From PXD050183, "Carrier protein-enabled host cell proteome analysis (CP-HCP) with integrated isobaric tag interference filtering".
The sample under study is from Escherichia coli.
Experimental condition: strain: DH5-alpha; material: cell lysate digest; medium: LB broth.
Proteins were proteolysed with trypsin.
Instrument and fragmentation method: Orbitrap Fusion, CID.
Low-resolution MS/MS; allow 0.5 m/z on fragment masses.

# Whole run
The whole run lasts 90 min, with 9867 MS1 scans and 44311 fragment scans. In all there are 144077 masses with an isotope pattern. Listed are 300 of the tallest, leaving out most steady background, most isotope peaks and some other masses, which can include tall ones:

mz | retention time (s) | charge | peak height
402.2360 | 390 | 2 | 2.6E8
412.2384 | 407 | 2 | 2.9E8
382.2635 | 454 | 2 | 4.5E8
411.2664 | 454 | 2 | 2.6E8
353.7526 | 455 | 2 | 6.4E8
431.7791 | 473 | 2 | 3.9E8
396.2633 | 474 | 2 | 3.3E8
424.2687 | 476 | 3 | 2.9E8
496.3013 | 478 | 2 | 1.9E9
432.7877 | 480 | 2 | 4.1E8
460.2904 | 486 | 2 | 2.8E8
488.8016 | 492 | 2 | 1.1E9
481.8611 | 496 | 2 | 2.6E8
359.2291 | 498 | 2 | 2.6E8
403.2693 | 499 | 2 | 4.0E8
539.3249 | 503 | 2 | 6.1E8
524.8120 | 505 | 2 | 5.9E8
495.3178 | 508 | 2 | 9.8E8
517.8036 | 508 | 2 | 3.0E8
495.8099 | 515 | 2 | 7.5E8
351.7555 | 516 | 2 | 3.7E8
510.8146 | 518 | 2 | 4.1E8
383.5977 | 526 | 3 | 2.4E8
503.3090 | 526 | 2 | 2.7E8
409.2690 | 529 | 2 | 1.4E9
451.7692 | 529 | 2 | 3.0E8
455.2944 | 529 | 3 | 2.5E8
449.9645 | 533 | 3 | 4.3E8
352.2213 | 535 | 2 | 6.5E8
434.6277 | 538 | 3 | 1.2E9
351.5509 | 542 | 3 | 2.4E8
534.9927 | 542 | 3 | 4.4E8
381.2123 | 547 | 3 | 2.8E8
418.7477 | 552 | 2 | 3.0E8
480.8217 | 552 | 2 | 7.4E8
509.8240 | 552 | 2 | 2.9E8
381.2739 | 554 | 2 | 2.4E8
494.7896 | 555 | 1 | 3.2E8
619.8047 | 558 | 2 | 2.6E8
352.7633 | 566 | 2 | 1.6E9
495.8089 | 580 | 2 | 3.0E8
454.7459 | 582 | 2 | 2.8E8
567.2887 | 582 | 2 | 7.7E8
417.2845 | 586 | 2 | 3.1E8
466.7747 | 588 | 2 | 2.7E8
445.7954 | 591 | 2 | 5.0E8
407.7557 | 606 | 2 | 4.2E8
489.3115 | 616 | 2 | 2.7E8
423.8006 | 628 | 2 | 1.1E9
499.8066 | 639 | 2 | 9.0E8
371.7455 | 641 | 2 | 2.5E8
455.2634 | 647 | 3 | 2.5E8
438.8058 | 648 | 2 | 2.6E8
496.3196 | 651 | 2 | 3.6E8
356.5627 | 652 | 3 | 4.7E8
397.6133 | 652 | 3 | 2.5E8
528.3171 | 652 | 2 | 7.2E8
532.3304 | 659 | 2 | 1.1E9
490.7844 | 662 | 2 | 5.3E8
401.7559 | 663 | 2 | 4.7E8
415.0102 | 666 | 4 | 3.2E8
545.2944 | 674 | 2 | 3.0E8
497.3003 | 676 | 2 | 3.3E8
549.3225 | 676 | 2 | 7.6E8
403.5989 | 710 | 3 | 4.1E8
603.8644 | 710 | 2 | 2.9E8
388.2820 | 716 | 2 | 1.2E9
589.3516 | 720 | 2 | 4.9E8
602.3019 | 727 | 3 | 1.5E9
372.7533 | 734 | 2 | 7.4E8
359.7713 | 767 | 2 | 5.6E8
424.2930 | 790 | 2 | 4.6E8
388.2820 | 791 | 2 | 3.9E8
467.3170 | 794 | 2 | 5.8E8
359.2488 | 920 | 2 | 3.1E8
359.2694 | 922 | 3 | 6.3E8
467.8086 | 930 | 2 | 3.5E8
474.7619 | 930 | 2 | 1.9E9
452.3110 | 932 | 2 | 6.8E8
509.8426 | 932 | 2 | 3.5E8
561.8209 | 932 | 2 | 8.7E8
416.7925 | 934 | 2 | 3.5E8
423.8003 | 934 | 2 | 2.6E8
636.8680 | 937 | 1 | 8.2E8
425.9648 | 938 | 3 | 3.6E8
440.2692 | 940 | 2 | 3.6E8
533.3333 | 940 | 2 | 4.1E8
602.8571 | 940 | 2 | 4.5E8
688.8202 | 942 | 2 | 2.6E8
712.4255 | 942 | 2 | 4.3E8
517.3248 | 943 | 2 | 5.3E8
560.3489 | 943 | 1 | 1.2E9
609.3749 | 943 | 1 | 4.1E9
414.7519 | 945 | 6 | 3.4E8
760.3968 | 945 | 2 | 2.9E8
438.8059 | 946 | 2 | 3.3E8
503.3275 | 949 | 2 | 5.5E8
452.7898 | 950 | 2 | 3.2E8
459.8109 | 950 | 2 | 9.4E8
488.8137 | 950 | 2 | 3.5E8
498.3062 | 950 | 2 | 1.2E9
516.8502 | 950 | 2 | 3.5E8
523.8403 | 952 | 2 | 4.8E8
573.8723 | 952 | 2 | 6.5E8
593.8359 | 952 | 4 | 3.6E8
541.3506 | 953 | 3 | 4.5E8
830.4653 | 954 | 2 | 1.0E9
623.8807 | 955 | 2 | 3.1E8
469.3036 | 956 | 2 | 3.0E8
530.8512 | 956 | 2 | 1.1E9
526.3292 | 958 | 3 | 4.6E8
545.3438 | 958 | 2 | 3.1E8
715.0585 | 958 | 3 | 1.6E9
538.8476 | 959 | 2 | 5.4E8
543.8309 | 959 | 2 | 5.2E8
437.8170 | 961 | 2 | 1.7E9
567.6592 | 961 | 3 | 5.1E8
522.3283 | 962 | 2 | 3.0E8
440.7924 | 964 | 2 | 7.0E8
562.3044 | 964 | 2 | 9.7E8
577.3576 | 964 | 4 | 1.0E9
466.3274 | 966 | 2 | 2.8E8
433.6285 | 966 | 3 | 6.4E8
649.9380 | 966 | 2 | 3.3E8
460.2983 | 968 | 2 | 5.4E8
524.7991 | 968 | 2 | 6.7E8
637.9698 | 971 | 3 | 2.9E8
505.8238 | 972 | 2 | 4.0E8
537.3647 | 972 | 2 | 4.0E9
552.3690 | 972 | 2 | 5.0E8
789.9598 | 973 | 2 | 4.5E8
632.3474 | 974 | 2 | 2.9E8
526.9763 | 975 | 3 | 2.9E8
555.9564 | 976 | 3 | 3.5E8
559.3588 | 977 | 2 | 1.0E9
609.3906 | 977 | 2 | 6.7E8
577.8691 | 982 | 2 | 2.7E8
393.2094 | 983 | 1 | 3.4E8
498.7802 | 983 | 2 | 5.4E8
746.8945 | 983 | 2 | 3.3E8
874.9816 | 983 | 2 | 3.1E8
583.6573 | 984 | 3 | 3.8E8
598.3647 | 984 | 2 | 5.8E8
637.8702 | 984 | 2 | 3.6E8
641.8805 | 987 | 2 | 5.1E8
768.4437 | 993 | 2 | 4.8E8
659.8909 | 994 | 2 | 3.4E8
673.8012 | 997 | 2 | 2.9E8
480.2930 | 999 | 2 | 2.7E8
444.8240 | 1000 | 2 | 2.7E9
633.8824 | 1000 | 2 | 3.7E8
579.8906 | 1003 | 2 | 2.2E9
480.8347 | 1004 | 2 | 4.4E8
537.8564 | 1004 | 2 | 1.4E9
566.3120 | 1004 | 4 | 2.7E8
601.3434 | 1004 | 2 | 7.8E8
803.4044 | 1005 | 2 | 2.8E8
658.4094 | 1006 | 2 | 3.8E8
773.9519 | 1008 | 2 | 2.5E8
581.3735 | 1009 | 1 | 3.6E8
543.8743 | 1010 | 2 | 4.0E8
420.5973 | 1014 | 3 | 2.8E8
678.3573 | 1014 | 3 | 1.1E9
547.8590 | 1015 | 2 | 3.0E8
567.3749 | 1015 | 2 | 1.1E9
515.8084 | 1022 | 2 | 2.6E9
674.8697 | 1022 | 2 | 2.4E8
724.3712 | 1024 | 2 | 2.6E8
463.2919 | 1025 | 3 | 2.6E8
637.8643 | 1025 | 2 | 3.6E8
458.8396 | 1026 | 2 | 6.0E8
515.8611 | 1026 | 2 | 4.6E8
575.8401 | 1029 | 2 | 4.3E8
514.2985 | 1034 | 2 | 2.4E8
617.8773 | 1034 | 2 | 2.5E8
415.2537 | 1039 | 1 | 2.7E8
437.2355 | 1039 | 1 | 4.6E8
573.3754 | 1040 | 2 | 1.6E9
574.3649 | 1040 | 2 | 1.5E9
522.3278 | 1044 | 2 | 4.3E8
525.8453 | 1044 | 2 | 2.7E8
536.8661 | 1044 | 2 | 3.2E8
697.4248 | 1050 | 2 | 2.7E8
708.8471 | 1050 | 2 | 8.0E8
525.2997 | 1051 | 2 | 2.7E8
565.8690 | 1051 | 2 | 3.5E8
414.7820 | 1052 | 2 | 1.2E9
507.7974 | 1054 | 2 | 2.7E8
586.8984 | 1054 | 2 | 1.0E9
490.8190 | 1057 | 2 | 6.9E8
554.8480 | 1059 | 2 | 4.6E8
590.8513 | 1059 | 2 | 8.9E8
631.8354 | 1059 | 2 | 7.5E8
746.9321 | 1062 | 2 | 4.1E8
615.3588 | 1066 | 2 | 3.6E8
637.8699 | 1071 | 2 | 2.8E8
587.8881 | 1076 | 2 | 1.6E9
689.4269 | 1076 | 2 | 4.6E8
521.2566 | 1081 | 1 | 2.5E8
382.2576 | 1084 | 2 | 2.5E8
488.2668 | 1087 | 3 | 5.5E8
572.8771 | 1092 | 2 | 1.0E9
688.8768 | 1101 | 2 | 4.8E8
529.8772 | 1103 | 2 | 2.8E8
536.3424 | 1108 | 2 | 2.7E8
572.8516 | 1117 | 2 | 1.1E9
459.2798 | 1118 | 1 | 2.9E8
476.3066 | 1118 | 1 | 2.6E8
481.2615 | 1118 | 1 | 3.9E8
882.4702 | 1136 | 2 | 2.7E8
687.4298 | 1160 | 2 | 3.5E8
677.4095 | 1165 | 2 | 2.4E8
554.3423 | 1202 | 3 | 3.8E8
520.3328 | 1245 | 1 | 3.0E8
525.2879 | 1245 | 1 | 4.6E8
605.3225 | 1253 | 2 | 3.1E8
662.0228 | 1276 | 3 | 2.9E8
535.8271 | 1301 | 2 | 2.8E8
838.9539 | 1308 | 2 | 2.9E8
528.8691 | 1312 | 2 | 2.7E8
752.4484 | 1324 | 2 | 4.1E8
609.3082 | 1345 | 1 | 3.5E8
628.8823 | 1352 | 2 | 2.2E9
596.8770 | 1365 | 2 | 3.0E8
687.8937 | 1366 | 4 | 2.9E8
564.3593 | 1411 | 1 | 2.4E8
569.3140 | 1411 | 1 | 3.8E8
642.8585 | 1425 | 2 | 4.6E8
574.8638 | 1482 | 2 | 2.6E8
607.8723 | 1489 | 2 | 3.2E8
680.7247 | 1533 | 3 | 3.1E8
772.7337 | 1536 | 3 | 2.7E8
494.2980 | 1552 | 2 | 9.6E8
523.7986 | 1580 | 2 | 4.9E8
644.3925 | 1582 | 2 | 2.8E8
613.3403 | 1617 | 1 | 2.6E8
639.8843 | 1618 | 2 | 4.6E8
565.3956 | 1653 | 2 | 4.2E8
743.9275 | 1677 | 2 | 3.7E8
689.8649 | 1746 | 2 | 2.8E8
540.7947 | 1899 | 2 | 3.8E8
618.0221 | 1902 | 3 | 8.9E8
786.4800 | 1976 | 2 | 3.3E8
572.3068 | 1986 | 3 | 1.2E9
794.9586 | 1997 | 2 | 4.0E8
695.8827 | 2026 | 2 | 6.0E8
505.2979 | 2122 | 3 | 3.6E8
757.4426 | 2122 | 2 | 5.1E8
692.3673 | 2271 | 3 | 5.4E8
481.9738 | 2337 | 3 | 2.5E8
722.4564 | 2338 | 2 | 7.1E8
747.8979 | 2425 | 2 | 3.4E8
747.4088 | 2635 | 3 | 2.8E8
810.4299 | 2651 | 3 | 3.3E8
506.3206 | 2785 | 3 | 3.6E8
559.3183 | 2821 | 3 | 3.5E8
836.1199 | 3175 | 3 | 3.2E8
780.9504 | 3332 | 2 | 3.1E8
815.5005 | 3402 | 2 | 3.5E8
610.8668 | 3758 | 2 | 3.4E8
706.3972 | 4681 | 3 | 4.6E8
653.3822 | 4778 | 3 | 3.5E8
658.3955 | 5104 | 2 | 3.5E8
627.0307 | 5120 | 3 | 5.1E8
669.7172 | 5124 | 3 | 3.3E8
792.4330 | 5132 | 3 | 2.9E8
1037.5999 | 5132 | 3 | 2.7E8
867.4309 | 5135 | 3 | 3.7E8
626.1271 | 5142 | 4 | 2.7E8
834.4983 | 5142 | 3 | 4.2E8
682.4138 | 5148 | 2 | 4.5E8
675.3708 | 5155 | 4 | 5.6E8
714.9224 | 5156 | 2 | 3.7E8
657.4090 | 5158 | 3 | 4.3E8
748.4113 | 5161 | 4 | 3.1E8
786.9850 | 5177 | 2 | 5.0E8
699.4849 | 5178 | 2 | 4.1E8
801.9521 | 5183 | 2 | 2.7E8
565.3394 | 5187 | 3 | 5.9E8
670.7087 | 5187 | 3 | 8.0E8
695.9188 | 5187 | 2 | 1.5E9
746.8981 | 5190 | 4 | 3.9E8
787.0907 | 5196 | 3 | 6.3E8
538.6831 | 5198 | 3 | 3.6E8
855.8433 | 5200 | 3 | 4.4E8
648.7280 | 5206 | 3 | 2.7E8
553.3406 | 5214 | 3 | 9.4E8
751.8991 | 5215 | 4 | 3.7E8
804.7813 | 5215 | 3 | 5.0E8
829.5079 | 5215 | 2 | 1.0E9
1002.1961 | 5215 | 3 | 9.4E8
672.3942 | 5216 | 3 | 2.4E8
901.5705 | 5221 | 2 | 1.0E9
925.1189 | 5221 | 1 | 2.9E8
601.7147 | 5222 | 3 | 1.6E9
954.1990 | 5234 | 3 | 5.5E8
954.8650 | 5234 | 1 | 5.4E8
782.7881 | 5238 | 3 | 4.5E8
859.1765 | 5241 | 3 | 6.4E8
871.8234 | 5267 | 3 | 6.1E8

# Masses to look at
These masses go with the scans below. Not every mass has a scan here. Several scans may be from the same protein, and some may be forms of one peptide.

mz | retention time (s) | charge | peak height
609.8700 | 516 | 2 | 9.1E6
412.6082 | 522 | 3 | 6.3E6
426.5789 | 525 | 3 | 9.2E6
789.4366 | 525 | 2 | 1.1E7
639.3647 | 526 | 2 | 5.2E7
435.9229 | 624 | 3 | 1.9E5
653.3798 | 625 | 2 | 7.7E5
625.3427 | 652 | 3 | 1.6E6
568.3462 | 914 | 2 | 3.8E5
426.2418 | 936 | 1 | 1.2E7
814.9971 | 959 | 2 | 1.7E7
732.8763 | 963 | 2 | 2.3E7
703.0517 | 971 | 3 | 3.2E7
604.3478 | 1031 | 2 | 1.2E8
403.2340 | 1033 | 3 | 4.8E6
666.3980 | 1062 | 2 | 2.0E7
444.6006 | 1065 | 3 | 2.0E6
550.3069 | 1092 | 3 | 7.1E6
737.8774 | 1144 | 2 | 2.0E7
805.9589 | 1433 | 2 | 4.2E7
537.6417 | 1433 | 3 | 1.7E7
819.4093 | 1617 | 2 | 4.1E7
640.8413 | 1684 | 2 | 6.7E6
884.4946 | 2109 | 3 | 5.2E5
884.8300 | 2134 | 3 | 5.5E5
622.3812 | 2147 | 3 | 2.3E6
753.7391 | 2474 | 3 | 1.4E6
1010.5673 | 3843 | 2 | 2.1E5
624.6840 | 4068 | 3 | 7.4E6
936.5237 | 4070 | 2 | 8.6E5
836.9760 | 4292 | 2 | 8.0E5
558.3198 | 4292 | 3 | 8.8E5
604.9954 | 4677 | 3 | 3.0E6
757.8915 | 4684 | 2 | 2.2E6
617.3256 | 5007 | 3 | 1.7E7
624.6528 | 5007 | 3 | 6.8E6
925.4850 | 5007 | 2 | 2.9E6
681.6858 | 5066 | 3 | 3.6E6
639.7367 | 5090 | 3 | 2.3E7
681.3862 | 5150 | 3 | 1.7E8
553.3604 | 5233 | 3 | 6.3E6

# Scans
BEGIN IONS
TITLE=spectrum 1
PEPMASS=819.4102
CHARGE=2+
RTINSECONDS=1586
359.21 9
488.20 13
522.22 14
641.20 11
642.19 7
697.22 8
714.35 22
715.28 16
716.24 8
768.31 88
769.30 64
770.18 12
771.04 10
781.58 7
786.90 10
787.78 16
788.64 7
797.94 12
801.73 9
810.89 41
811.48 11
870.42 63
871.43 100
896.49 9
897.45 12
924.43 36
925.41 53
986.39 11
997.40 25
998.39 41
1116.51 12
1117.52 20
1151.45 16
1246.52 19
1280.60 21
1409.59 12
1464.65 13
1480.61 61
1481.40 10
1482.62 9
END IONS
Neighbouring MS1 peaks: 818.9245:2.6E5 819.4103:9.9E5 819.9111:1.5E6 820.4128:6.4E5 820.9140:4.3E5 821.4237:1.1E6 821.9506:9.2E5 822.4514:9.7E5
Best hit: [+229.1629]-YEMDGVPEELAR
Estimated probability: 0.80
Next best: none of these (prob. 0.20)
Fragment annotation: 359.21 = y3; 488.20 = y4; 522.22 = b2; 697.22 = y6-NH3; 714.35 = y6; 768.31 = b4; 870.42 = y8; 924.43 = b6; 1116.51 = y10

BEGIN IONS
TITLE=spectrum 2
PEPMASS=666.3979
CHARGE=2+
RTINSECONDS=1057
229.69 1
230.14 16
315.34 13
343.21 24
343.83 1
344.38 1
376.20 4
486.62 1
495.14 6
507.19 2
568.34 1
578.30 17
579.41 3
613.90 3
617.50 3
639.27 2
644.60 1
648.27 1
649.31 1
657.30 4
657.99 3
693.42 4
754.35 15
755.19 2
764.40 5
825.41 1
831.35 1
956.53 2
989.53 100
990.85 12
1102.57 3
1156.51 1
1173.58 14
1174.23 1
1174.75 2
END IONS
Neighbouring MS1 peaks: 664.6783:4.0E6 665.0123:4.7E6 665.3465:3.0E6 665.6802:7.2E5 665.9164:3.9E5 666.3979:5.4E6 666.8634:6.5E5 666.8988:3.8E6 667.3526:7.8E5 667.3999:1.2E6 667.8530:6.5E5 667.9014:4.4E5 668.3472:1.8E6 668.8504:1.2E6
Best hit: [+229.1629]-IPQADAMK[+229.1629]
Estimated probability: 0.99
Fragment annotation: 315.34 = a1; 343.21 = b1; 376.20 = y1; 495.14 = y7++; 507.19 = y2; 568.34 = b3; 578.30 = y3; 579.41 = y3 13C; 657.30 = parent-H2O++; 693.42 = y4; 754.35 = b5; 755.19 = b5 13C; 764.40 = y5; 825.41 = b6; 956.53 = b7; 989.53 = y7

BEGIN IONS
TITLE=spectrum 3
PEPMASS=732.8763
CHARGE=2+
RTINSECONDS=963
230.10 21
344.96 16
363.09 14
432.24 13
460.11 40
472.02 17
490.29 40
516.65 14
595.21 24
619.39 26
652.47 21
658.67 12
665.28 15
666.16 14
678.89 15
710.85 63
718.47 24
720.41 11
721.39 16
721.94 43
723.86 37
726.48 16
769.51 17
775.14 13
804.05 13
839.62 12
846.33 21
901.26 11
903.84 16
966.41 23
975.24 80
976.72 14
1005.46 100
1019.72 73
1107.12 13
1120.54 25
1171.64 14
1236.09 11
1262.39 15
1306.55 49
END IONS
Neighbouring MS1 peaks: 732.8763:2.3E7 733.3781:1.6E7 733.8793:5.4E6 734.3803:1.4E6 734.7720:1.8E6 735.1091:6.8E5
Best hit: [+229.1629]-DDVTGEELTTR
Estimated probability: 0.90
Fragment annotation: 344.96 = b1; 432.24 = a2; 460.11 = b2; 490.29 = y4; 619.39 = y5; 723.86 = parent-H2O++; 846.33 = b6; 975.24 = b7; 1005.46 = y9; 1120.54 = y10; 1171.64 = b9-H2O

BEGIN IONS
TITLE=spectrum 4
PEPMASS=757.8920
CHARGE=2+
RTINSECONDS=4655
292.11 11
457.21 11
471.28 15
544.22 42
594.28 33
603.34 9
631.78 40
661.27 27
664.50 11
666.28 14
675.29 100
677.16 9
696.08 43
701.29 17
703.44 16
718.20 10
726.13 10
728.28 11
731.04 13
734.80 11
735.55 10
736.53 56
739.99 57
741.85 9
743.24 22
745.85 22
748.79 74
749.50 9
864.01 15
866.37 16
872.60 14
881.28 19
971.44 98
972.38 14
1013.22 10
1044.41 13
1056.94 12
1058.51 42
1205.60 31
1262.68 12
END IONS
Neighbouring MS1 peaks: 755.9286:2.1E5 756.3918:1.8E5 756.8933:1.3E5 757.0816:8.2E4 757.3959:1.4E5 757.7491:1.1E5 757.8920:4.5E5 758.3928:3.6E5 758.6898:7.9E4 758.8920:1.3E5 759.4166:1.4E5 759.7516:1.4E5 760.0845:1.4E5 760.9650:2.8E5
Best hit: [+229.1629]-GLAQGTDVSFGSF
Estimated probability: 0.99
Fragment annotation: 292.11 = y3-H2O; 457.21 = y4; 471.28 = b3; 544.22 = y5; 748.79 = parent-H2O++; 971.44 = b8; 972.38 = b8 13C; 1044.41 = y10; 1058.51 = b9; 1205.60 = b10; 1262.68 = b11

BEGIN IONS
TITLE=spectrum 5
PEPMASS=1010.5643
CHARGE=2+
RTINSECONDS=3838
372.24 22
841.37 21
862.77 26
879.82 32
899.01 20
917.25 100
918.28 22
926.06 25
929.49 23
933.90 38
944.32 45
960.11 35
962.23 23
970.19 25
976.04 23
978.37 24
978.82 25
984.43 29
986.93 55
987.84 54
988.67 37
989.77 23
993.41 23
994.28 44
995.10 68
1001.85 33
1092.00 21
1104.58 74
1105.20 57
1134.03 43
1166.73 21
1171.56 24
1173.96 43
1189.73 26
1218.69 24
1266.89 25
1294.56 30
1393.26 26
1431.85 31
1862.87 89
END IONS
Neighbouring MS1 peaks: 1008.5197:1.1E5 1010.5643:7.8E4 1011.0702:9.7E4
Best hit: [+229.1629]-AGQNAMDATVLEITK[+229.1629]
Estimated probability: 0.60
Next best: none of these (prob. 0.40)
Fragment annotation: 917.25 = b7; 918.28 = b7 13C; 1001.85 = parent-H2O++; 1171.56 = b10-NH3; 1218.69 = y9

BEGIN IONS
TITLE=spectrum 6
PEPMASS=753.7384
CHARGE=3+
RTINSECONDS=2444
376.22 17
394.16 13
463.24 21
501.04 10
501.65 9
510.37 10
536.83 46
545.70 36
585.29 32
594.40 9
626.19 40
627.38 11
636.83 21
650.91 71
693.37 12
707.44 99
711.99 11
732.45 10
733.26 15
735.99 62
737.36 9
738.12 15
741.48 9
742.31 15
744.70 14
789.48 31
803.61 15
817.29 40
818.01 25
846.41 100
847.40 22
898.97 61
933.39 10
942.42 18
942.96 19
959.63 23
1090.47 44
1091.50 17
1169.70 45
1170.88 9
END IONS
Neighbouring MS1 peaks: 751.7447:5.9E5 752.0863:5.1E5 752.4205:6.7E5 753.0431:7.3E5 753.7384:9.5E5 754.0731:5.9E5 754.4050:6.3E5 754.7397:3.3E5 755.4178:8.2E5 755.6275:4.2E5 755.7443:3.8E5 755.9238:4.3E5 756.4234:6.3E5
Best hit: [+229.1629]-EYHQMTAPLIGYYSK[+229.1629]
Estimated probability: 0.99
Fragment annotation: 376.22 = y1; 394.16 = b4++; 463.24 = y2; 510.37 = b6++; 536.83 = y7++; 545.70 = b7++; 585.29 = y8++; 594.40 = b8++; 626.19 = y3; 627.38 = y3 13C; 650.91 = b9++; 707.44 = b10++; 735.99 = b11++; 737.36 = y11++; 789.48 = y4; 817.29 = b12++; 846.41 = y5; 847.40 = y5 13C; 898.97 = b13++; 933.39 = b14-H2O++; 959.63 = y6; 1090.47 = b7; 1091.50 = b7 13C; 1169.70 = y8; 1170.88 = y8 13C

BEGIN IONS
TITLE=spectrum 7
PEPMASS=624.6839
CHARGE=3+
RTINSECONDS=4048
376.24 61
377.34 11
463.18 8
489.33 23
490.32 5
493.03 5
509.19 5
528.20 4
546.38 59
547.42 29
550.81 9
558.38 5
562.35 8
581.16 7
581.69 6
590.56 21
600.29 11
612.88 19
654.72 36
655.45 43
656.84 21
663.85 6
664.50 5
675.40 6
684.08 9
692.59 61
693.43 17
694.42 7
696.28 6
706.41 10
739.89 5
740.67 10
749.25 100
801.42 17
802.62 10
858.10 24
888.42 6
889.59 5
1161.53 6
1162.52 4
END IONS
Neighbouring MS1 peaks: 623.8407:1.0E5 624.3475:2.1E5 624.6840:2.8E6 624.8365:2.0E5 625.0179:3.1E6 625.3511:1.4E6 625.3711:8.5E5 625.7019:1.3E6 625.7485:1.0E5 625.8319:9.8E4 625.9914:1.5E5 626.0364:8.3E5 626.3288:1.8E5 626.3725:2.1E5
Best hit: [+229.1629]-AQGTDVSFGSFGLK[+229.1629]
Estimated probability: 0.90
Fragment annotation: 376.24 = y1; 377.34 = y1 13C; 489.33 = y2; 490.32 = y2 13C; 493.03 = y7++; 509.19 = b8-H2O++; 546.38 = y3; 590.56 = b10++; 654.72 = b11-H2O++; 663.85 = b11++; 675.40 = y4-H2O; 692.59 = b12++; 693.43 = y4; 694.42 = y4 13C; 739.89 = b13-H2O++; 749.25 = b13++; 801.42 = b6; 888.42 = b7; 1161.53 = b10-H2O

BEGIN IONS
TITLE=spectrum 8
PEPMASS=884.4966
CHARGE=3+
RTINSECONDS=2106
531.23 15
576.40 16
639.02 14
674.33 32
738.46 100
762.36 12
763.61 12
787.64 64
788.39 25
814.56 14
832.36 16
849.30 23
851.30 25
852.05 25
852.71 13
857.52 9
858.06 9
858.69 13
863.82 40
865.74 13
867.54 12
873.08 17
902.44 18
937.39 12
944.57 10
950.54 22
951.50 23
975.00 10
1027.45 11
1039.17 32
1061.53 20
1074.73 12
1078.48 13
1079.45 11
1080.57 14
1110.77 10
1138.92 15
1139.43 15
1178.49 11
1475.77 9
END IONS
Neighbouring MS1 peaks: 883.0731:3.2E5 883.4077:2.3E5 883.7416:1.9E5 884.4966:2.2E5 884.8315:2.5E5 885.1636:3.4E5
Best hit: [+229.1629]-K[+229.1629]LMDDTIAQVQTSGEAEK[+229.1629]
Estimated probability: 0.90
Fragment annotation: 531.23 = b5++; 576.40 = y3; 674.33 = b8++; 762.36 = y5; 787.64 = b10++; 814.56 = b3-NH3; 832.36 = y6-NH3; 849.30 = y6; 851.30 = b11++; 950.54 = y7; 1061.53 = b5; 1078.48 = y8; 1079.45 = y8 13C; 1138.92 = b17++

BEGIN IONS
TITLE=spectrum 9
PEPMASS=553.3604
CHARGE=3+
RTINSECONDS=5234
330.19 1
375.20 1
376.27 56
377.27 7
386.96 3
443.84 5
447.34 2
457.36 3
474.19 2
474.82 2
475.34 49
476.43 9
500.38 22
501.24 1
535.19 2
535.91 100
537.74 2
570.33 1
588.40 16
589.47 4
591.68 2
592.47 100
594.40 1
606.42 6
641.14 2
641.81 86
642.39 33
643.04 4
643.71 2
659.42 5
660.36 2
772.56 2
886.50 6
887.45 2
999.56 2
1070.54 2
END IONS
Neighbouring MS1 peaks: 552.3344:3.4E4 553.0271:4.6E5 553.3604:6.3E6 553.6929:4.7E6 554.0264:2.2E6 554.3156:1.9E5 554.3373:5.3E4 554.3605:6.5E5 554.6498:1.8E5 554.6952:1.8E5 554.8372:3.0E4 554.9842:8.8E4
Best hit: [+229.1629]-VTDELVIALVK[+229.1629]
Estimated probability: 0.99
Fragment annotation: 376.27 = y1; 377.27 = y1 13C; 386.96 = y5++; 443.84 = b6++; 457.36 = y2-H2O; 475.34 = y2; 476.43 = y2 13C; 500.38 = b7++; 535.91 = b8++; 588.40 = y3; 589.47 = y3 13C; 592.47 = b9++; 641.81 = b10++; 659.42 = y4; 660.36 = y4 13C; 772.56 = y5; 886.50 = b6; 887.45 = b6 13C; 999.56 = b7; 1070.54 = b8

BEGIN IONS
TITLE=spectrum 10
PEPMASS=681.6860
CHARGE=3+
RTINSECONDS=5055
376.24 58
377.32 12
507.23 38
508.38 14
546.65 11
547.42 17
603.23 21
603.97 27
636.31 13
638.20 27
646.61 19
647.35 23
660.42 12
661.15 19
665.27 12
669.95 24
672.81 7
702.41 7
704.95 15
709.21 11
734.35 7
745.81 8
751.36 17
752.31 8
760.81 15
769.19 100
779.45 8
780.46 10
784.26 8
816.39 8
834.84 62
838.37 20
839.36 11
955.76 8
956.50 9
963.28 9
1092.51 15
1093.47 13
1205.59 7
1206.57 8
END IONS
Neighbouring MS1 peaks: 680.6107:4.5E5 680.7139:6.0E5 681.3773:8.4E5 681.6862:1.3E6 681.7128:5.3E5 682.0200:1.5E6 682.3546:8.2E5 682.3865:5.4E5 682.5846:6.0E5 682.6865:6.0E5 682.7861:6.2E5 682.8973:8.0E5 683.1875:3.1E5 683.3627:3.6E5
Best hit: [+229.1629]-NLNMNFELSDEMK[+229.1629]
Estimated probability: 0.99
Fragment annotation: 376.24 = y1; 377.32 = y1 13C; 507.23 = y2; 508.38 = y2 13C; 546.65 = b7++; 603.23 = b8++; 636.31 = y3; 702.41 = b4; 734.35 = y4-NH3; 751.36 = y4; 752.31 = y4 13C; 769.19 = b11++; 816.39 = b5; 834.84 = b12++; 838.37 = y5; 839.36 = y5 13C; 1092.51 = b7; 1205.59 = b8

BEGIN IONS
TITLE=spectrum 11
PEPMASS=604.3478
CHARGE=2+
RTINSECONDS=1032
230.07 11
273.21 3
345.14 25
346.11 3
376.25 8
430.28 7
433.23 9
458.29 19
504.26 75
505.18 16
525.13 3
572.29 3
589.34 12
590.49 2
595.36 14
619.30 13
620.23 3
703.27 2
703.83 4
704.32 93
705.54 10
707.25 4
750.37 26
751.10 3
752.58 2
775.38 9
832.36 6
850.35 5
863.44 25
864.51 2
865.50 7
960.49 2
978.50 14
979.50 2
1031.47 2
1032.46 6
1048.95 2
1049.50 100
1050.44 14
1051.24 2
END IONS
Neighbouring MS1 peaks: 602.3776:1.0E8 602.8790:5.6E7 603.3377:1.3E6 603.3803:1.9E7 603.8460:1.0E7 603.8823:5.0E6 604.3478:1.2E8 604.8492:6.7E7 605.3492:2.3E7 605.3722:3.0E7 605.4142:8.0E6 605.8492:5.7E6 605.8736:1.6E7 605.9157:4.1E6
Best hit: [+229.1629]-DIMDAGK[+229.1629]
Estimated probability: 0.99
Fragment annotation: 345.14 = b1; 376.25 = y1; 430.28 = a2; 433.23 = y2; 458.29 = b2; 504.26 = y3; 505.18 = y3 13C; 572.29 = b3-NH3; 589.34 = b3; 590.49 = b3 13C; 595.36 = parent-H2O++; 619.30 = y4; 620.23 = y4 13C; 704.32 = b4; 750.37 = y5; 775.38 = b5; 832.36 = b6; 863.44 = y6; 864.51 = y6 13C

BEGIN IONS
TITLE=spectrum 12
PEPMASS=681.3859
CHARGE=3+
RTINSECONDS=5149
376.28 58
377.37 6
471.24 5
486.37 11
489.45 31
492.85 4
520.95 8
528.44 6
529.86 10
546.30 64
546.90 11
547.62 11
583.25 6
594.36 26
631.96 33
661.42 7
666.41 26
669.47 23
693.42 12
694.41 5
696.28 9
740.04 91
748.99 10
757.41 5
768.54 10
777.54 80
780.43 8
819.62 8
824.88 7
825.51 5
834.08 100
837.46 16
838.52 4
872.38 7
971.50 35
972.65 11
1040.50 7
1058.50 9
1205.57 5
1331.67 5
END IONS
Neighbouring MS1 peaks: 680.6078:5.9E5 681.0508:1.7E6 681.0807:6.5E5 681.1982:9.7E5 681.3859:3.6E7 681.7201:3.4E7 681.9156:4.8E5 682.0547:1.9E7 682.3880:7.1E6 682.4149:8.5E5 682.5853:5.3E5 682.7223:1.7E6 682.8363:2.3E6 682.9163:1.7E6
Against scan 7, the neutral mass is about 170.11 Da heavier. Recurring here: scan 7's y1, y2, y3, y4 and y7++. Moved by the same mass, divided by the ion's charge: that scan's b6 to 971.50 (b8 here), b7 to 1058.50 (b9 here), b11++ to 748.99 (b13++ here), b12++ to 777.54 (b14++ here), b13++ to 834.08 (b15++ here).
Best hit: [+229.1629]-GLAQGTDVSFGSFGLK[+229.1629]
Estimated probability: 0.99
Fragment annotation: 376.28 = y1; 377.37 = y1 13C; 471.24 = b3; 486.37 = b8++; 489.45 = y2; 492.85 = y7++; 520.95 = b9-H2O++; 528.44 = y3-H2O; 529.86 = b9++; 546.30 = y3; 594.36 = b10-H2O++; 631.96 = b11++; 666.41 = b12-H2O++; 693.42 = y4; 694.41 = y4 13C; 740.04 = b13-H2O++; 748.99 = b13++; 757.41 = b6; 768.54 = b14-H2O++; 777.54 = b14++; 780.43 = y5; 824.88 = b15-H2O++; 834.08 = b15++; 837.46 = y6; 838.52 = y6 13C; 872.38 = b7; 971.50 = b8; 972.65 = b8 13C; 1040.50 = b9-H2O; 1058.50 = b9; 1205.57 = b10; 1331.67 = b12-H2O

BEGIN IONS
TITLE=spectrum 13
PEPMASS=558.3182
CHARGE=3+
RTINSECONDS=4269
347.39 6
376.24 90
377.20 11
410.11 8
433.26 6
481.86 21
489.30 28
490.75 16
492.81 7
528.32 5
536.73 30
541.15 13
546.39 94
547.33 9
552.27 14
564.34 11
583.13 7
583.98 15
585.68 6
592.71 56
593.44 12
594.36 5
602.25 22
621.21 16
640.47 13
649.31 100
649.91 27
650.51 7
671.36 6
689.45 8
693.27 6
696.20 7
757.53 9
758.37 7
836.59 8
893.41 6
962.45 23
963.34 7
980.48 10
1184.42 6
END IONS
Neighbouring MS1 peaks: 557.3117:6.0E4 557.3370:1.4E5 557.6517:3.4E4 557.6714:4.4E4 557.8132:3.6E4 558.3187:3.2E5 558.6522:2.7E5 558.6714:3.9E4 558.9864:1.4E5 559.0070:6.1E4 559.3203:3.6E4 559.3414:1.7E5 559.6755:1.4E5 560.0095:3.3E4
Against scan 7, the neutral mass is about 199.10 Da lighter. Shared peaks include scan 7's y1, y2, y3, y4 and y7++. Moved by the same mass, divided by the ion's charge: scan 7's b6 to 602.25 (b4 here), b7 to 689.45 (b5 here), b10++ to 490.75 (b8++ here), b11++ to 564.34 (b9++ here), b12++ to 592.71 (b10++ here).
Best hit: [+229.1629]-GTDVSFGSFGLK[+229.1629]
Estimated probability: 0.99
Fragment annotation: 347.39 = y4++; 376.24 = y1; 377.20 = y1 13C; 481.86 = b8-H2O++; 489.30 = y2; 490.75 = b8++; 492.81 = y7++; 528.32 = y3-H2O; 536.73 = y8++; 546.39 = y3; 547.33 = y3 13C; 552.27 = parent-H2O+++; 564.34 = b9++; 583.98 = b10-H2O++; 592.71 = b10++; 602.25 = b4; 640.47 = b11-H2O++; 649.31 = b11++; 671.36 = b5-H2O; 689.45 = b5; 693.27 = y4; 836.59 = b6; 893.41 = b7; 962.45 = b8-H2O; 963.34 = b8-H2O 13C; 980.48 = b8; 1184.42 = b10

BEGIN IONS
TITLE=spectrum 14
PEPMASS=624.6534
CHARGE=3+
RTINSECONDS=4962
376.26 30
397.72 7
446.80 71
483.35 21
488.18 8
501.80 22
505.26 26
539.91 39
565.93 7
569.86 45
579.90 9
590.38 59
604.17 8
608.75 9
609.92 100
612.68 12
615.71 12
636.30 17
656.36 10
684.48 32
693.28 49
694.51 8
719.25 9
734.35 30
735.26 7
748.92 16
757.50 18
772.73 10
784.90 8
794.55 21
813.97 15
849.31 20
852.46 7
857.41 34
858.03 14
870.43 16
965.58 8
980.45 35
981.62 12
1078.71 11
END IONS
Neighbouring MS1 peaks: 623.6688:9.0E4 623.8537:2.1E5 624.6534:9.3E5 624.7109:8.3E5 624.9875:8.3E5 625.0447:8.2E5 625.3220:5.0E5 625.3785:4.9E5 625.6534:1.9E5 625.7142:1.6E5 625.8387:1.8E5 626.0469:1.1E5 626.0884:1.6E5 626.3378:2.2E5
Best hit: [+229.1629]-VLYEMDGVPEELAR, carrying a sodium ion in place of a proton (+21.982 Da) at an undetermined site
Estimated probability: 0.40
Next best: none of these (prob. 0.60)
Fragment annotation: 488.18 = y4; 569.86 = y10++; 579.90 = b8++; 693.28 = b10++; 734.35 = b4; 735.26 = b4 13C; 757.50 = b11++; 772.73 = y13++; 813.97 = b12++; 849.31 = b13++; 852.46 = y8-H2O; 870.43 = y8

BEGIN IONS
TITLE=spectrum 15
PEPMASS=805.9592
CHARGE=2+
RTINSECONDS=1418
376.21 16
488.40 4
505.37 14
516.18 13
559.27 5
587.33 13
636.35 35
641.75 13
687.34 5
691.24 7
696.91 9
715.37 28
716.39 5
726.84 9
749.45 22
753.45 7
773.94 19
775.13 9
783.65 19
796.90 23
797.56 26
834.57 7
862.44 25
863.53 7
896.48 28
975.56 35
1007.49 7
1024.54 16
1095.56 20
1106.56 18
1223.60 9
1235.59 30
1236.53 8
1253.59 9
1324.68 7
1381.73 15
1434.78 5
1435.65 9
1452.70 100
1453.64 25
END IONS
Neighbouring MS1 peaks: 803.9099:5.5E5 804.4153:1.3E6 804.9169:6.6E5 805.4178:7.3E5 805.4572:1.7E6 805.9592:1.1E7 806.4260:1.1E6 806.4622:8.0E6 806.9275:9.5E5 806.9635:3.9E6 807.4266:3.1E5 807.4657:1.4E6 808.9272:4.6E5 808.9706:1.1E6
Best hit: [+229.1629]-GTQAQFIMEK[+229.1629]
Estimated probability: 0.99
Fragment annotation: 376.21 = y1; 505.37 = y2; 516.18 = b3; 559.27 = a4; 587.33 = b4; 636.35 = y3; 687.34 = a5; 715.37 = b5; 716.39 = b5 13C; 749.45 = y4; 796.90 = parent-H2O++; 834.57 = a6; 862.44 = b6; 863.53 = b6 13C; 896.48 = y5; 975.56 = b7; 1007.49 = y6-NH3; 1024.54 = y6; 1095.56 = y7; 1106.56 = b8; 1223.60 = y8; 1235.59 = b9; 1236.53 = b9 13C; 1324.68 = y9

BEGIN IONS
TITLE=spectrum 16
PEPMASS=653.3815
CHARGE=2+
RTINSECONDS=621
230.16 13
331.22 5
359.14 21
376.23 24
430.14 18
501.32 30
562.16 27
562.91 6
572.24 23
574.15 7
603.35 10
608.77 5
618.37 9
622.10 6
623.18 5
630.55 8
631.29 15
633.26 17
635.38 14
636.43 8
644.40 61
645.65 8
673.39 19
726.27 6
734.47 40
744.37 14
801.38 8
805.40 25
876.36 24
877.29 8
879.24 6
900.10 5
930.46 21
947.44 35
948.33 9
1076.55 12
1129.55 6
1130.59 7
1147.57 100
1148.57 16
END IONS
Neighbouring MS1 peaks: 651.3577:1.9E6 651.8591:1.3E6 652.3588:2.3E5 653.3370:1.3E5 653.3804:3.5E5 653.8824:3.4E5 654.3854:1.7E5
Best hit: [+229.1629]-EAAATAGEK[+229.1629]
Estimated probability: 0.99
Fragment annotation: 331.22 = a1; 359.14 = b1; 376.23 = y1; 430.14 = b2; 501.32 = b3; 562.16 = y3; 572.24 = b4; 633.26 = y4; 644.40 = parent-H2O++; 673.39 = b5; 726.27 = b6-H2O; 734.47 = y5; 744.37 = b6; 801.38 = b7; 805.40 = y6; 876.36 = y7; 877.29 = y7 13C; 930.46 = b8; 947.44 = y8; 948.33 = y8 13C

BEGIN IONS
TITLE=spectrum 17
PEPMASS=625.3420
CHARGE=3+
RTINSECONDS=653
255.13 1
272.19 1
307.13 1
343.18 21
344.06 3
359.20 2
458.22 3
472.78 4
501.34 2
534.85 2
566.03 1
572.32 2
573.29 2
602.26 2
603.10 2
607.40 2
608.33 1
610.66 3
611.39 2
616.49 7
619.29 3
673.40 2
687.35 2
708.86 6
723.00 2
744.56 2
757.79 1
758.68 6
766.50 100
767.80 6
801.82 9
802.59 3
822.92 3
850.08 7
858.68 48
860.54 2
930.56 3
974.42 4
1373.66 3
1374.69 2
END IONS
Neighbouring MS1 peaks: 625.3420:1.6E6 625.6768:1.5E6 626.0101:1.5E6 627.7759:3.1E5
Compared with scan 16, the neutral mass is about 568.26 Da heavier. Recurring here: scan 16's b3, b5, b6 and b8. Moved by the same mass: scan 16's y6 to 1373.66 (y11 here).
Best hit: [+229.1629]-EAAATAGEK[+229.1629]EDAPR
Estimated probability: 0.99
Fragment annotation: 272.19 = y2; 343.18 = y3; 458.22 = y4; 472.78 = y6++; 501.34 = b3; 673.40 = b5; 687.35 = y11++; 708.86 = b10++; 723.00 = y12++; 744.56 = b6; 758.68 = y13++; 766.50 = b11++; 801.82 = b12++; 930.56 = b8; 1373.66 = y11; 1374.69 = y11 13C

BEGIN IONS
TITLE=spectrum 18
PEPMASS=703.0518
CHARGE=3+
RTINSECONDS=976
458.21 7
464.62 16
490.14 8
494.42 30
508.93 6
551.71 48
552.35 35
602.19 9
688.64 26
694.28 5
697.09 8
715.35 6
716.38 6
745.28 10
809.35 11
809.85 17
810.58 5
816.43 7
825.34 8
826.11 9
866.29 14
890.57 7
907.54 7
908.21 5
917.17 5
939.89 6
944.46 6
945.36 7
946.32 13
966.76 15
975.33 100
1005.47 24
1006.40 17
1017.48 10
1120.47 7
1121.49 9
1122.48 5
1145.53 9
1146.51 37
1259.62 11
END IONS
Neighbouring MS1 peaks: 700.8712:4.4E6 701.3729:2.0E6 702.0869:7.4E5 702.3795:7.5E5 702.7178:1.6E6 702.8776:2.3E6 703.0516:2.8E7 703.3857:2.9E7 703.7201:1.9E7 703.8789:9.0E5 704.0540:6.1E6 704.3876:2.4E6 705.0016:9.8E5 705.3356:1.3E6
Against scan 3, the neutral mass is about 642.40 Da heavier. Shared peaks include scan 3's y4, y9 and y10.
Best hit: [+229.1629]-VEGK[+229.1629]DDVTGEELTTR
Estimated probability: 0.99
Fragment annotation: 458.21 = b2; 490.14 = y4; 494.42 = b5++ or y9-H2O++; 551.71 = b6++; 602.19 = y5-NH3; 697.09 = parent-H2O+++; 745.28 = b10++; 809.85 = b11++; 816.43 = y13-H2O++; 825.34 = y13++; 866.29 = b12++; 907.54 = b13-H2O++; 966.76 = b14++; 1005.47 = y9; 1006.40 = y9 13C; 1120.47 = y10

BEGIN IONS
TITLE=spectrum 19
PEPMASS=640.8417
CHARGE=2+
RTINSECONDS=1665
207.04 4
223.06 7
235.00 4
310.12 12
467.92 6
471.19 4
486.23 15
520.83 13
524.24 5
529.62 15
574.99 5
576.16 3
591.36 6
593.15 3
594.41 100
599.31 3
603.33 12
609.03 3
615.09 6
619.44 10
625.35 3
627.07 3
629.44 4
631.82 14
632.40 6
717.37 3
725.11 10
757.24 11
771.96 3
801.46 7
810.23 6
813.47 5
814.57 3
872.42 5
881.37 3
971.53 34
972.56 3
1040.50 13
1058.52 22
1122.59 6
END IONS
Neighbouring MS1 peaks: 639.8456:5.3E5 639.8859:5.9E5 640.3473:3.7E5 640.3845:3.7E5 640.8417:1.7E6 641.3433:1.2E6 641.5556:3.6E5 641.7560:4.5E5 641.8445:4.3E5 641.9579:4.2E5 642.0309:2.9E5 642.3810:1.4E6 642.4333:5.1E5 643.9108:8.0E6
Against scan 4, this peptide measures about 234.10 Da lighter. The peaks in common include that scan's b3, b8 and b9. Moved by the same mass: that scan's y4 to 223.06 (y2 here), y5 to 310.12 (y3 here), y10 to 810.23 (y8 here).
Best hit: [+229.1629]-GLAQGTDVSFG
Estimated probability: 0.99
Fragment annotation: 223.06 = y2; 310.12 = y3; 471.19 = b3; 524.24 = y5; 599.31 = b4; 625.35 = y6; 631.82 = parent-H2O++; 757.24 = b6; 810.23 = y8; 872.42 = b7; 881.37 = y9; 971.53 = b8; 972.56 = b8 13C; 1040.50 = b9-H2O; 1058.52 = b9

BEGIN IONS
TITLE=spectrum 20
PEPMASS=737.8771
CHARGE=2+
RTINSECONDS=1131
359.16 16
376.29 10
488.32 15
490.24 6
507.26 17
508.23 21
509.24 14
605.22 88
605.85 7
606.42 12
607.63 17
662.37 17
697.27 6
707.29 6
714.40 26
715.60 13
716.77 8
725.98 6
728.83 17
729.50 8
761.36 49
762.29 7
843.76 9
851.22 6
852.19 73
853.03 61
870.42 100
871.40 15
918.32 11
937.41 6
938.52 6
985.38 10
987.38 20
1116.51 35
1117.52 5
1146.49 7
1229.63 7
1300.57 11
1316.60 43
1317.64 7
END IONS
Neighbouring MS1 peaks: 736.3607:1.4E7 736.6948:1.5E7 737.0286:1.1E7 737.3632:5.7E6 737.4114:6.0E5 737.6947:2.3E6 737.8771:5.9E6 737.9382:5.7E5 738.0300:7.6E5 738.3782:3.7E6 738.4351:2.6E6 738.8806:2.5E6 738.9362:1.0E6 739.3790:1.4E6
Best hit: [+229.1629]-EMDGVPEELAR
Estimated probability: 0.99
Fragment annotation: 359.16 = y3 or b1; 488.32 = y4; 490.24 = b2; 605.22 = b3; 662.37 = b4; 697.27 = y6-NH3; 714.40 = y6; 728.83 = parent-H2O++; 761.36 = b5; 762.29 = b5 13C; 870.42 = y8; 871.40 = y8 13C; 985.38 = y9; 987.38 = b7; 1116.51 = y10; 1117.52 = y10 13C; 1229.63 = b9; 1300.57 = b10

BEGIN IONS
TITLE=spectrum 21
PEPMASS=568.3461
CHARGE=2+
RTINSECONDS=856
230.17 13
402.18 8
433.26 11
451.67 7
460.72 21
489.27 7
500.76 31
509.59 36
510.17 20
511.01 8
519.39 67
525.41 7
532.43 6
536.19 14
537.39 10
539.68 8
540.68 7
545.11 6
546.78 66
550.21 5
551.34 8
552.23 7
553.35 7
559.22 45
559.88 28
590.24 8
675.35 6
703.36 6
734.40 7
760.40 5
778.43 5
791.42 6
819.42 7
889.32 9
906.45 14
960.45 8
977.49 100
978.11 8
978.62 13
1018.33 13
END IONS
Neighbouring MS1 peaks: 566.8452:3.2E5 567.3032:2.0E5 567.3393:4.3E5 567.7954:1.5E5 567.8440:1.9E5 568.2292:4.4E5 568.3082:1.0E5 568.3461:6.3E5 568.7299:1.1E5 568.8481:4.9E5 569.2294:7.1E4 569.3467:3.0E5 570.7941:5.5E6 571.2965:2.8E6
Best hit: [+229.1629]-SGSELGK[+229.1629]
Estimated probability: 0.95
Fragment annotation: 433.26 = y2 or a3; 559.22 = parent-H2O++; 590.24 = b4; 703.36 = b5; 760.40 = b6; 819.42 = y6

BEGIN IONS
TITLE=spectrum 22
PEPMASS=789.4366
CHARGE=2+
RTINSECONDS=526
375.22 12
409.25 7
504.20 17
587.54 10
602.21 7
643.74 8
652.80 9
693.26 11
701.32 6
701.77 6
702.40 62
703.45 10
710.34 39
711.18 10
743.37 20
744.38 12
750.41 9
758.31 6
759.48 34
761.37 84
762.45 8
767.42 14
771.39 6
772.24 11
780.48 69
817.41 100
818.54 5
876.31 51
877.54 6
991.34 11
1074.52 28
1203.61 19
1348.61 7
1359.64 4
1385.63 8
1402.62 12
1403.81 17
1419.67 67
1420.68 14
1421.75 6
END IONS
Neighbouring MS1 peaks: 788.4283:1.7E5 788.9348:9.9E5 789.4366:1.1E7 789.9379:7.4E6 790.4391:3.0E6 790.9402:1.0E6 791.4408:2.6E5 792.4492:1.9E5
Best hit: [+229.1629]-K[+229.1629]DDQEETVR
Estimated probability: 0.99
Fragment annotation: 375.22 = y3; 504.20 = y4; 587.54 = b1; 602.21 = b6++; 643.74 = b7-H2O++; 652.80 = b7++; 702.40 = b2; 703.45 = b2 13C; 743.37 = y6-H2O; 744.38 = y6-H2O 13C; 761.37 = y6; 762.45 = y6 13C; 780.48 = parent-H2O++; 817.41 = b3; 818.54 = b3 13C; 876.31 = y7; 991.34 = y8; 1074.52 = b5; 1203.61 = b6; 1385.63 = b8-H2O; 1403.81 = b8

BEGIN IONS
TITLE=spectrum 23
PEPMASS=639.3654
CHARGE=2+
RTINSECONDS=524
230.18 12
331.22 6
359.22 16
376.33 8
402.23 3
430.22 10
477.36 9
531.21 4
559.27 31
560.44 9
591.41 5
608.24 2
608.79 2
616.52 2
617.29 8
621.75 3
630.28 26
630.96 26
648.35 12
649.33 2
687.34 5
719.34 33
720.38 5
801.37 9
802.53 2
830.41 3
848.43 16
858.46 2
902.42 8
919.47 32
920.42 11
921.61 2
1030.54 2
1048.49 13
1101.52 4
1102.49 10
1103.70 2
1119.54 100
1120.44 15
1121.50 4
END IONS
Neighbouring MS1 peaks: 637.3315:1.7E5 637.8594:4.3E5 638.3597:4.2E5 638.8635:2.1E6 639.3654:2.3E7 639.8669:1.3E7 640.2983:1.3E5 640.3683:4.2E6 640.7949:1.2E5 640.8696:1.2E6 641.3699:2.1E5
Best hit: [+229.1629]-EAEAGNTK[+229.1629]
Estimated probability: 0.99
Fragment annotation: 331.22 = a1; 359.22 = b1; 376.33 = y1; 402.23 = a2; 430.22 = b2; 477.36 = y2; 531.21 = a3; 559.27 = b3; 560.44 = b3 13C; 591.41 = y3; 630.28 = b4; 648.35 = y4; 649.33 = y4 13C; 687.34 = b5; 719.34 = y5; 720.38 = y5 13C; 801.37 = b6; 802.53 = b6 13C; 830.41 = y6-H2O; 848.43 = y6; 902.42 = b7; 919.47 = y7; 920.42 = y7 13C

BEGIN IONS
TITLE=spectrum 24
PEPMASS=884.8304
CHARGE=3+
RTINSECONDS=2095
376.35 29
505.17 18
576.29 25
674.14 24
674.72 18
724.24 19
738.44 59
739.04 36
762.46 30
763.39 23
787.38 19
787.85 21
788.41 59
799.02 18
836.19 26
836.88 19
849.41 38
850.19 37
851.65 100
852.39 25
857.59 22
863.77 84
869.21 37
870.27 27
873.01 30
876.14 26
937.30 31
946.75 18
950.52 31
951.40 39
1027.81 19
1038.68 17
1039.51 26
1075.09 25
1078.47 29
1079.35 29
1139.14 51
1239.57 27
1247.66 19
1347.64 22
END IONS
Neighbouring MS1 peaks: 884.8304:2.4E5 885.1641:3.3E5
Best hit: [+229.1629]-K[+229.1629]LMDDTIAQVQTSGEAEK[+229.1629] as its M+1 isotope
Estimated probability: 0.50
Next best: [+229.1629]-K[+229.1629]LMDDTIAQ[+0.9840]VQTSGEAEK[+229.1629] (prob. 0.35); none of these (prob. 0.15)
The 1 Da shift has two readings: isotope or deamidation.
Fragment annotation (best match): 376.35 = y1; 505.17 = y2; 576.29 = y3; 674.14 = b8++; 762.46 = y5; 849.41 = y6; 851.65 = b11++; 946.75 = b4; 950.52 = y7; 1038.68 = b15++; 1078.47 = y8; 1247.66 = a7

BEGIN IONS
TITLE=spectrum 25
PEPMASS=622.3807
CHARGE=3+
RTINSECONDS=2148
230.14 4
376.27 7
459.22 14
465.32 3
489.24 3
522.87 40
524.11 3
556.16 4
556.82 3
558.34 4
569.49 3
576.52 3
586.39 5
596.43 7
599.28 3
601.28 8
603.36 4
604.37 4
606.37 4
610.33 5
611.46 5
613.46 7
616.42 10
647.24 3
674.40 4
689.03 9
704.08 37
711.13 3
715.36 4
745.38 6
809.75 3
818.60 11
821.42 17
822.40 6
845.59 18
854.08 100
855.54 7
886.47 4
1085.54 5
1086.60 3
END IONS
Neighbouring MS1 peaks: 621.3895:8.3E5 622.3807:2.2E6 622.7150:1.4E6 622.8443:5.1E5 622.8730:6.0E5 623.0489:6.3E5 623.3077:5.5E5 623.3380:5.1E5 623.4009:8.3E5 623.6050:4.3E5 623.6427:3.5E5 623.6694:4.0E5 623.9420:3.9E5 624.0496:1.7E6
Best hit: [+229.1629]-GGDIK[+229.1629]DFANLK[+229.1629]
Estimated probability: 0.98
Fragment annotation: 376.27 = y1; 459.22 = b3; 465.32 = b5++; 489.24 = y2; 522.87 = b6++; 586.39 = y3-NH3; 596.43 = b7++; 603.36 = y3; 616.42 = parent-H2O+++; 674.40 = y4; 689.03 = b9++; 704.08 = y8++; 745.38 = b10++; 821.42 = y5; 822.40 = y5 13C

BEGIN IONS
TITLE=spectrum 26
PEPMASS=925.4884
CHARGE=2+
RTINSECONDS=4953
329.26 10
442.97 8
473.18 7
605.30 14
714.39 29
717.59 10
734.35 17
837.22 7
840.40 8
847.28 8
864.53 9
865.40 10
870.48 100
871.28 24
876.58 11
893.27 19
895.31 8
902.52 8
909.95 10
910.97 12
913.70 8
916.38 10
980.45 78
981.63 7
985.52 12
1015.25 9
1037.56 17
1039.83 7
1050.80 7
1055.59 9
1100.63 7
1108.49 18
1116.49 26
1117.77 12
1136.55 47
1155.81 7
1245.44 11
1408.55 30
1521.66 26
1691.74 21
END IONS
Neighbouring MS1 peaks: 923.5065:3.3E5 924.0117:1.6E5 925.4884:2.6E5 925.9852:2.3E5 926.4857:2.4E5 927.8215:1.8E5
Compared with scan 20, this peptide measures about 375.22 Da heavier. Shared peaks include that scan's y6, y8, y9 and y10. Shifted by that mass: scan 20's b2 to 865.40 (b5 here), b3 to 980.45 (b6 here), b4 to 1037.56 (b7 here), b5 to 1136.55 (b8 here).
Best hit: [+229.1629]-VLYEMDGVPEELAR
Estimated probability: 0.99
Fragment annotation: 329.26 = b1; 605.30 = b3; 714.39 = y6; 734.35 = b4; 847.28 = b5-H2O; 865.40 = b5; 870.48 = y8; 871.28 = y8 13C; 916.38 = parent-H2O++; 980.45 = b6; 981.63 = b6 13C; 985.52 = y9; 1037.56 = b7; 1116.49 = y10; 1136.55 = b8; 1245.44 = y11; 1408.55 = y12; 1521.66 = y13

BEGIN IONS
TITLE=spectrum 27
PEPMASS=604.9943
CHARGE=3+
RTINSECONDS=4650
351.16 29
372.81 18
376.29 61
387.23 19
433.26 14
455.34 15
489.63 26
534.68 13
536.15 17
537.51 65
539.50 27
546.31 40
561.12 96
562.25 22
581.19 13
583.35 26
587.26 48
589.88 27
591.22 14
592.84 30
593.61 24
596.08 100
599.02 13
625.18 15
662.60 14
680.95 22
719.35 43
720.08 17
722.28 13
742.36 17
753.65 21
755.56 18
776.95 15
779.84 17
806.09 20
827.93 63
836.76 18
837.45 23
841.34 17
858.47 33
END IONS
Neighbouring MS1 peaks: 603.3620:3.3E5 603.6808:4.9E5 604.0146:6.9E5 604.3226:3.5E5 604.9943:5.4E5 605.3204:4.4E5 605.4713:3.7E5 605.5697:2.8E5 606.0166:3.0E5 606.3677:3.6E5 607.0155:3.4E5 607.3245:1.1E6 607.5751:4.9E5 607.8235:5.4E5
Relative to scan 12, this peptide measures about 229.17 Da lighter. The peaks in common include that scan's y1, y3 and y6. Shifted by that mass, divided by the ion's charge: that scan's b8 to 742.36, b15++ to 719.35.
Best hit: GLAQGTDVSFGSFGLK[+229.1629]
Estimated probability: 0.80
Next best: none of these (prob. 0.20)
Fragment annotation: 376.29 = y1; 536.15 = y8++; 546.31 = y3; 561.12 = b12++; 599.02 = parent-H2O+++; 719.35 = b15++; 722.28 = y12++; 742.36 = b8; 837.45 = y6

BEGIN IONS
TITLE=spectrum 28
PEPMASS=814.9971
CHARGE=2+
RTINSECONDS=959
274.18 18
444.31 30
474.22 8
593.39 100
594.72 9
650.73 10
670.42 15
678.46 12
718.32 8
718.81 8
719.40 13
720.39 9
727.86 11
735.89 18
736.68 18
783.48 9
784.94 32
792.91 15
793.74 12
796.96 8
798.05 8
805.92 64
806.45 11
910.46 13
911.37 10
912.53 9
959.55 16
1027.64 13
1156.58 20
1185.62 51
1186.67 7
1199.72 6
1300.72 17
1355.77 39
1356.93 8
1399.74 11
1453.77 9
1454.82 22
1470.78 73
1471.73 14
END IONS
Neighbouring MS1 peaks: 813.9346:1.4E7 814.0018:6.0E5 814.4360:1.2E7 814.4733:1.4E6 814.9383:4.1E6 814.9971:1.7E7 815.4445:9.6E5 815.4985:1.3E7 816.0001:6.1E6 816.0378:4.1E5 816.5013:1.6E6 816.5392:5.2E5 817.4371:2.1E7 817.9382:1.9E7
Best hit: [+229.1629]-VDGTK[+229.1629]PVAEVR
Estimated probability: 0.99
Fragment annotation: 274.18 = y2; 444.31 = b2; 474.22 = y4; 593.39 = y9++; 650.73 = y10++; 670.42 = y6; 678.46 = b9++; 718.81 = b10-H2O++; 727.86 = b10++; 805.92 = parent-H2O++; 959.55 = b5; 1027.64 = y7; 1185.62 = y9; 1186.67 = y9 13C; 1300.72 = y10; 1355.77 = b9; 1356.93 = b9 13C; 1454.82 = b10

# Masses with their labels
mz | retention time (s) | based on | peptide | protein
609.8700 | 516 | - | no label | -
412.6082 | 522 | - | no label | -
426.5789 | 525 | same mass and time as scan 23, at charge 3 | [+229.1629]-EAEAGNTK[+229.1629] | adk
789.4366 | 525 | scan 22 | [+229.1629]-K[+229.1629]DDQEETVR | adk
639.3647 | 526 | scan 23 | [+229.1629]-EAEAGNTK[+229.1629] | adk
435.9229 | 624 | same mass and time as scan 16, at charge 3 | [+229.1629]-EAAATAGEK[+229.1629] | proQ
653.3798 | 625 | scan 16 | [+229.1629]-EAAATAGEK[+229.1629] | proQ
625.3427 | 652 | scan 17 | [+229.1629]-EAAATAGEK[+229.1629]EDAPR | proQ
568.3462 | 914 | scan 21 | [+229.1629]-SGSELGK[+229.1629] | adk
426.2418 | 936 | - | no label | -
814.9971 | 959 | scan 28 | [+229.1629]-VDGTK[+229.1629]PVAEVR | adk
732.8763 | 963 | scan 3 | [+229.1629]-DDVTGEELTTR | adk
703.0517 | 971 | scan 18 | [+229.1629]-VEGK[+229.1629]DDVTGEELTTR | adk
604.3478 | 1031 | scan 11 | [+229.1629]-DIMDAGK[+229.1629] | adk
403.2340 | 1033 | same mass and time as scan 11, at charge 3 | [+229.1629]-DIMDAGK[+229.1629] | adk
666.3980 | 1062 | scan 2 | [+229.1629]-IPQADAMK[+229.1629] | adk
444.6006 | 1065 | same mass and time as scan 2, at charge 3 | [+229.1629]-IPQADAMK[+229.1629] | adk
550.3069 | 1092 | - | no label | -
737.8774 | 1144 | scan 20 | [+229.1629]-EMDGVPEELAR | rplP
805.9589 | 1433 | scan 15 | [+229.1629]-GTQAQFIMEK[+229.1629] | adk
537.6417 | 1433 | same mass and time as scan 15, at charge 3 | [+229.1629]-GTQAQFIMEK[+229.1629] | adk
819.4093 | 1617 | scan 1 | [+229.1629]-YEMDGVPEELAR (uncertain) | rplP, if the peptide is right
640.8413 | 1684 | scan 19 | [+229.1629]-GLAQGTDVSFG | rplP
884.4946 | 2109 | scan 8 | [+229.1629]-K[+229.1629]LMDDTIAQVQTSGEAEK[+229.1629] | gltI
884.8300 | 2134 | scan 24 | [+229.1629]-K[+229.1629]LMDDTIAQVQTSGEAEK[+229.1629] as its M+1 isotope (only a guess) | gltI, if the peptide is right
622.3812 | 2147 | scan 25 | [+229.1629]-GGDIK[+229.1629]DFANLK[+229.1629] | gltI
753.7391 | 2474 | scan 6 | [+229.1629]-EYHQMTAPLIGYYSK[+229.1629] | adk
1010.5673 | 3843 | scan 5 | [+229.1629]-AGQNAMDATVLEITK[+229.1629] (uncertain) | proQ, if the peptide is right
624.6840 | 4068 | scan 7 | [+229.1629]-AQGTDVSFGSFGLK[+229.1629] | rplP
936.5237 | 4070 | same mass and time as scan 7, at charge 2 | [+229.1629]-AQGTDVSFGSFGLK[+229.1629] | rplP
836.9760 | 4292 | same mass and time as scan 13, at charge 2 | [+229.1629]-GTDVSFGSFGLK[+229.1629] | rplP
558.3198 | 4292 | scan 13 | [+229.1629]-GTDVSFGSFGLK[+229.1629] | rplP
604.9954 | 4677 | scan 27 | GLAQGTDVSFGSFGLK[+229.1629] (uncertain) | rplP, if the peptide is right
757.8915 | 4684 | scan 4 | [+229.1629]-GLAQGTDVSFGSF | rplP
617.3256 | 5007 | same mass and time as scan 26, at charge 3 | [+229.1629]-VLYEMDGVPEELAR | rplP
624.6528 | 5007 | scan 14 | [+229.1629]-VLYEMDGVPEELAR, carrying a sodium ion in place of a proton (+21.982 Da) at an undetermined site (only a guess) | rplP, if the peptide is right
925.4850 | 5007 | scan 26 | [+229.1629]-VLYEMDGVPEELAR | rplP
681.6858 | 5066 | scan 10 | [+229.1629]-NLNMNFELSDEMK[+229.1629] | gltI
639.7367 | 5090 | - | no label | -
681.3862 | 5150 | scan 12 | [+229.1629]-GLAQGTDVSFGSFGLK[+229.1629] | rplP
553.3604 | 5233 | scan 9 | [+229.1629]-VTDELVIALVK[+229.1629] | adk

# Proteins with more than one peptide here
- Scans 2, 3, 6, 9, 11, 15, 18, 21, 22, 23 and 28: 11 peptides of Adenylate kinase (adk, P69442). These scans cover residues 14-23, 41-47, 51-57, 59-69, 90-97, 142-165, 170-192 and 196-206 of its 214 residues.
- Scans 4, 7, 12, 13, 19, 20 and 26: 7 peptides of Large ribosomal subunit protein uL16 (rplP, P0ADY9). These scans cover residues 19-34 and 101-114 of its 136 residues. Scans 1, 14 and 27 may belong here too.
- Scans 8, 10 and 25: 3 peptides of Glutamate/aspartate import solute-binding protein (gltI, P37902). These scans cover residues 142-152, 247-264 and 278-290 of its 302 residues. Scan 24 may belong here too.
- Scans 16 and 17: 2 peptides of RNA chaperone ProQ (proQ, P45577). These scans cover residues 123-136 of its 232 residues. Scan 5 may belong here too.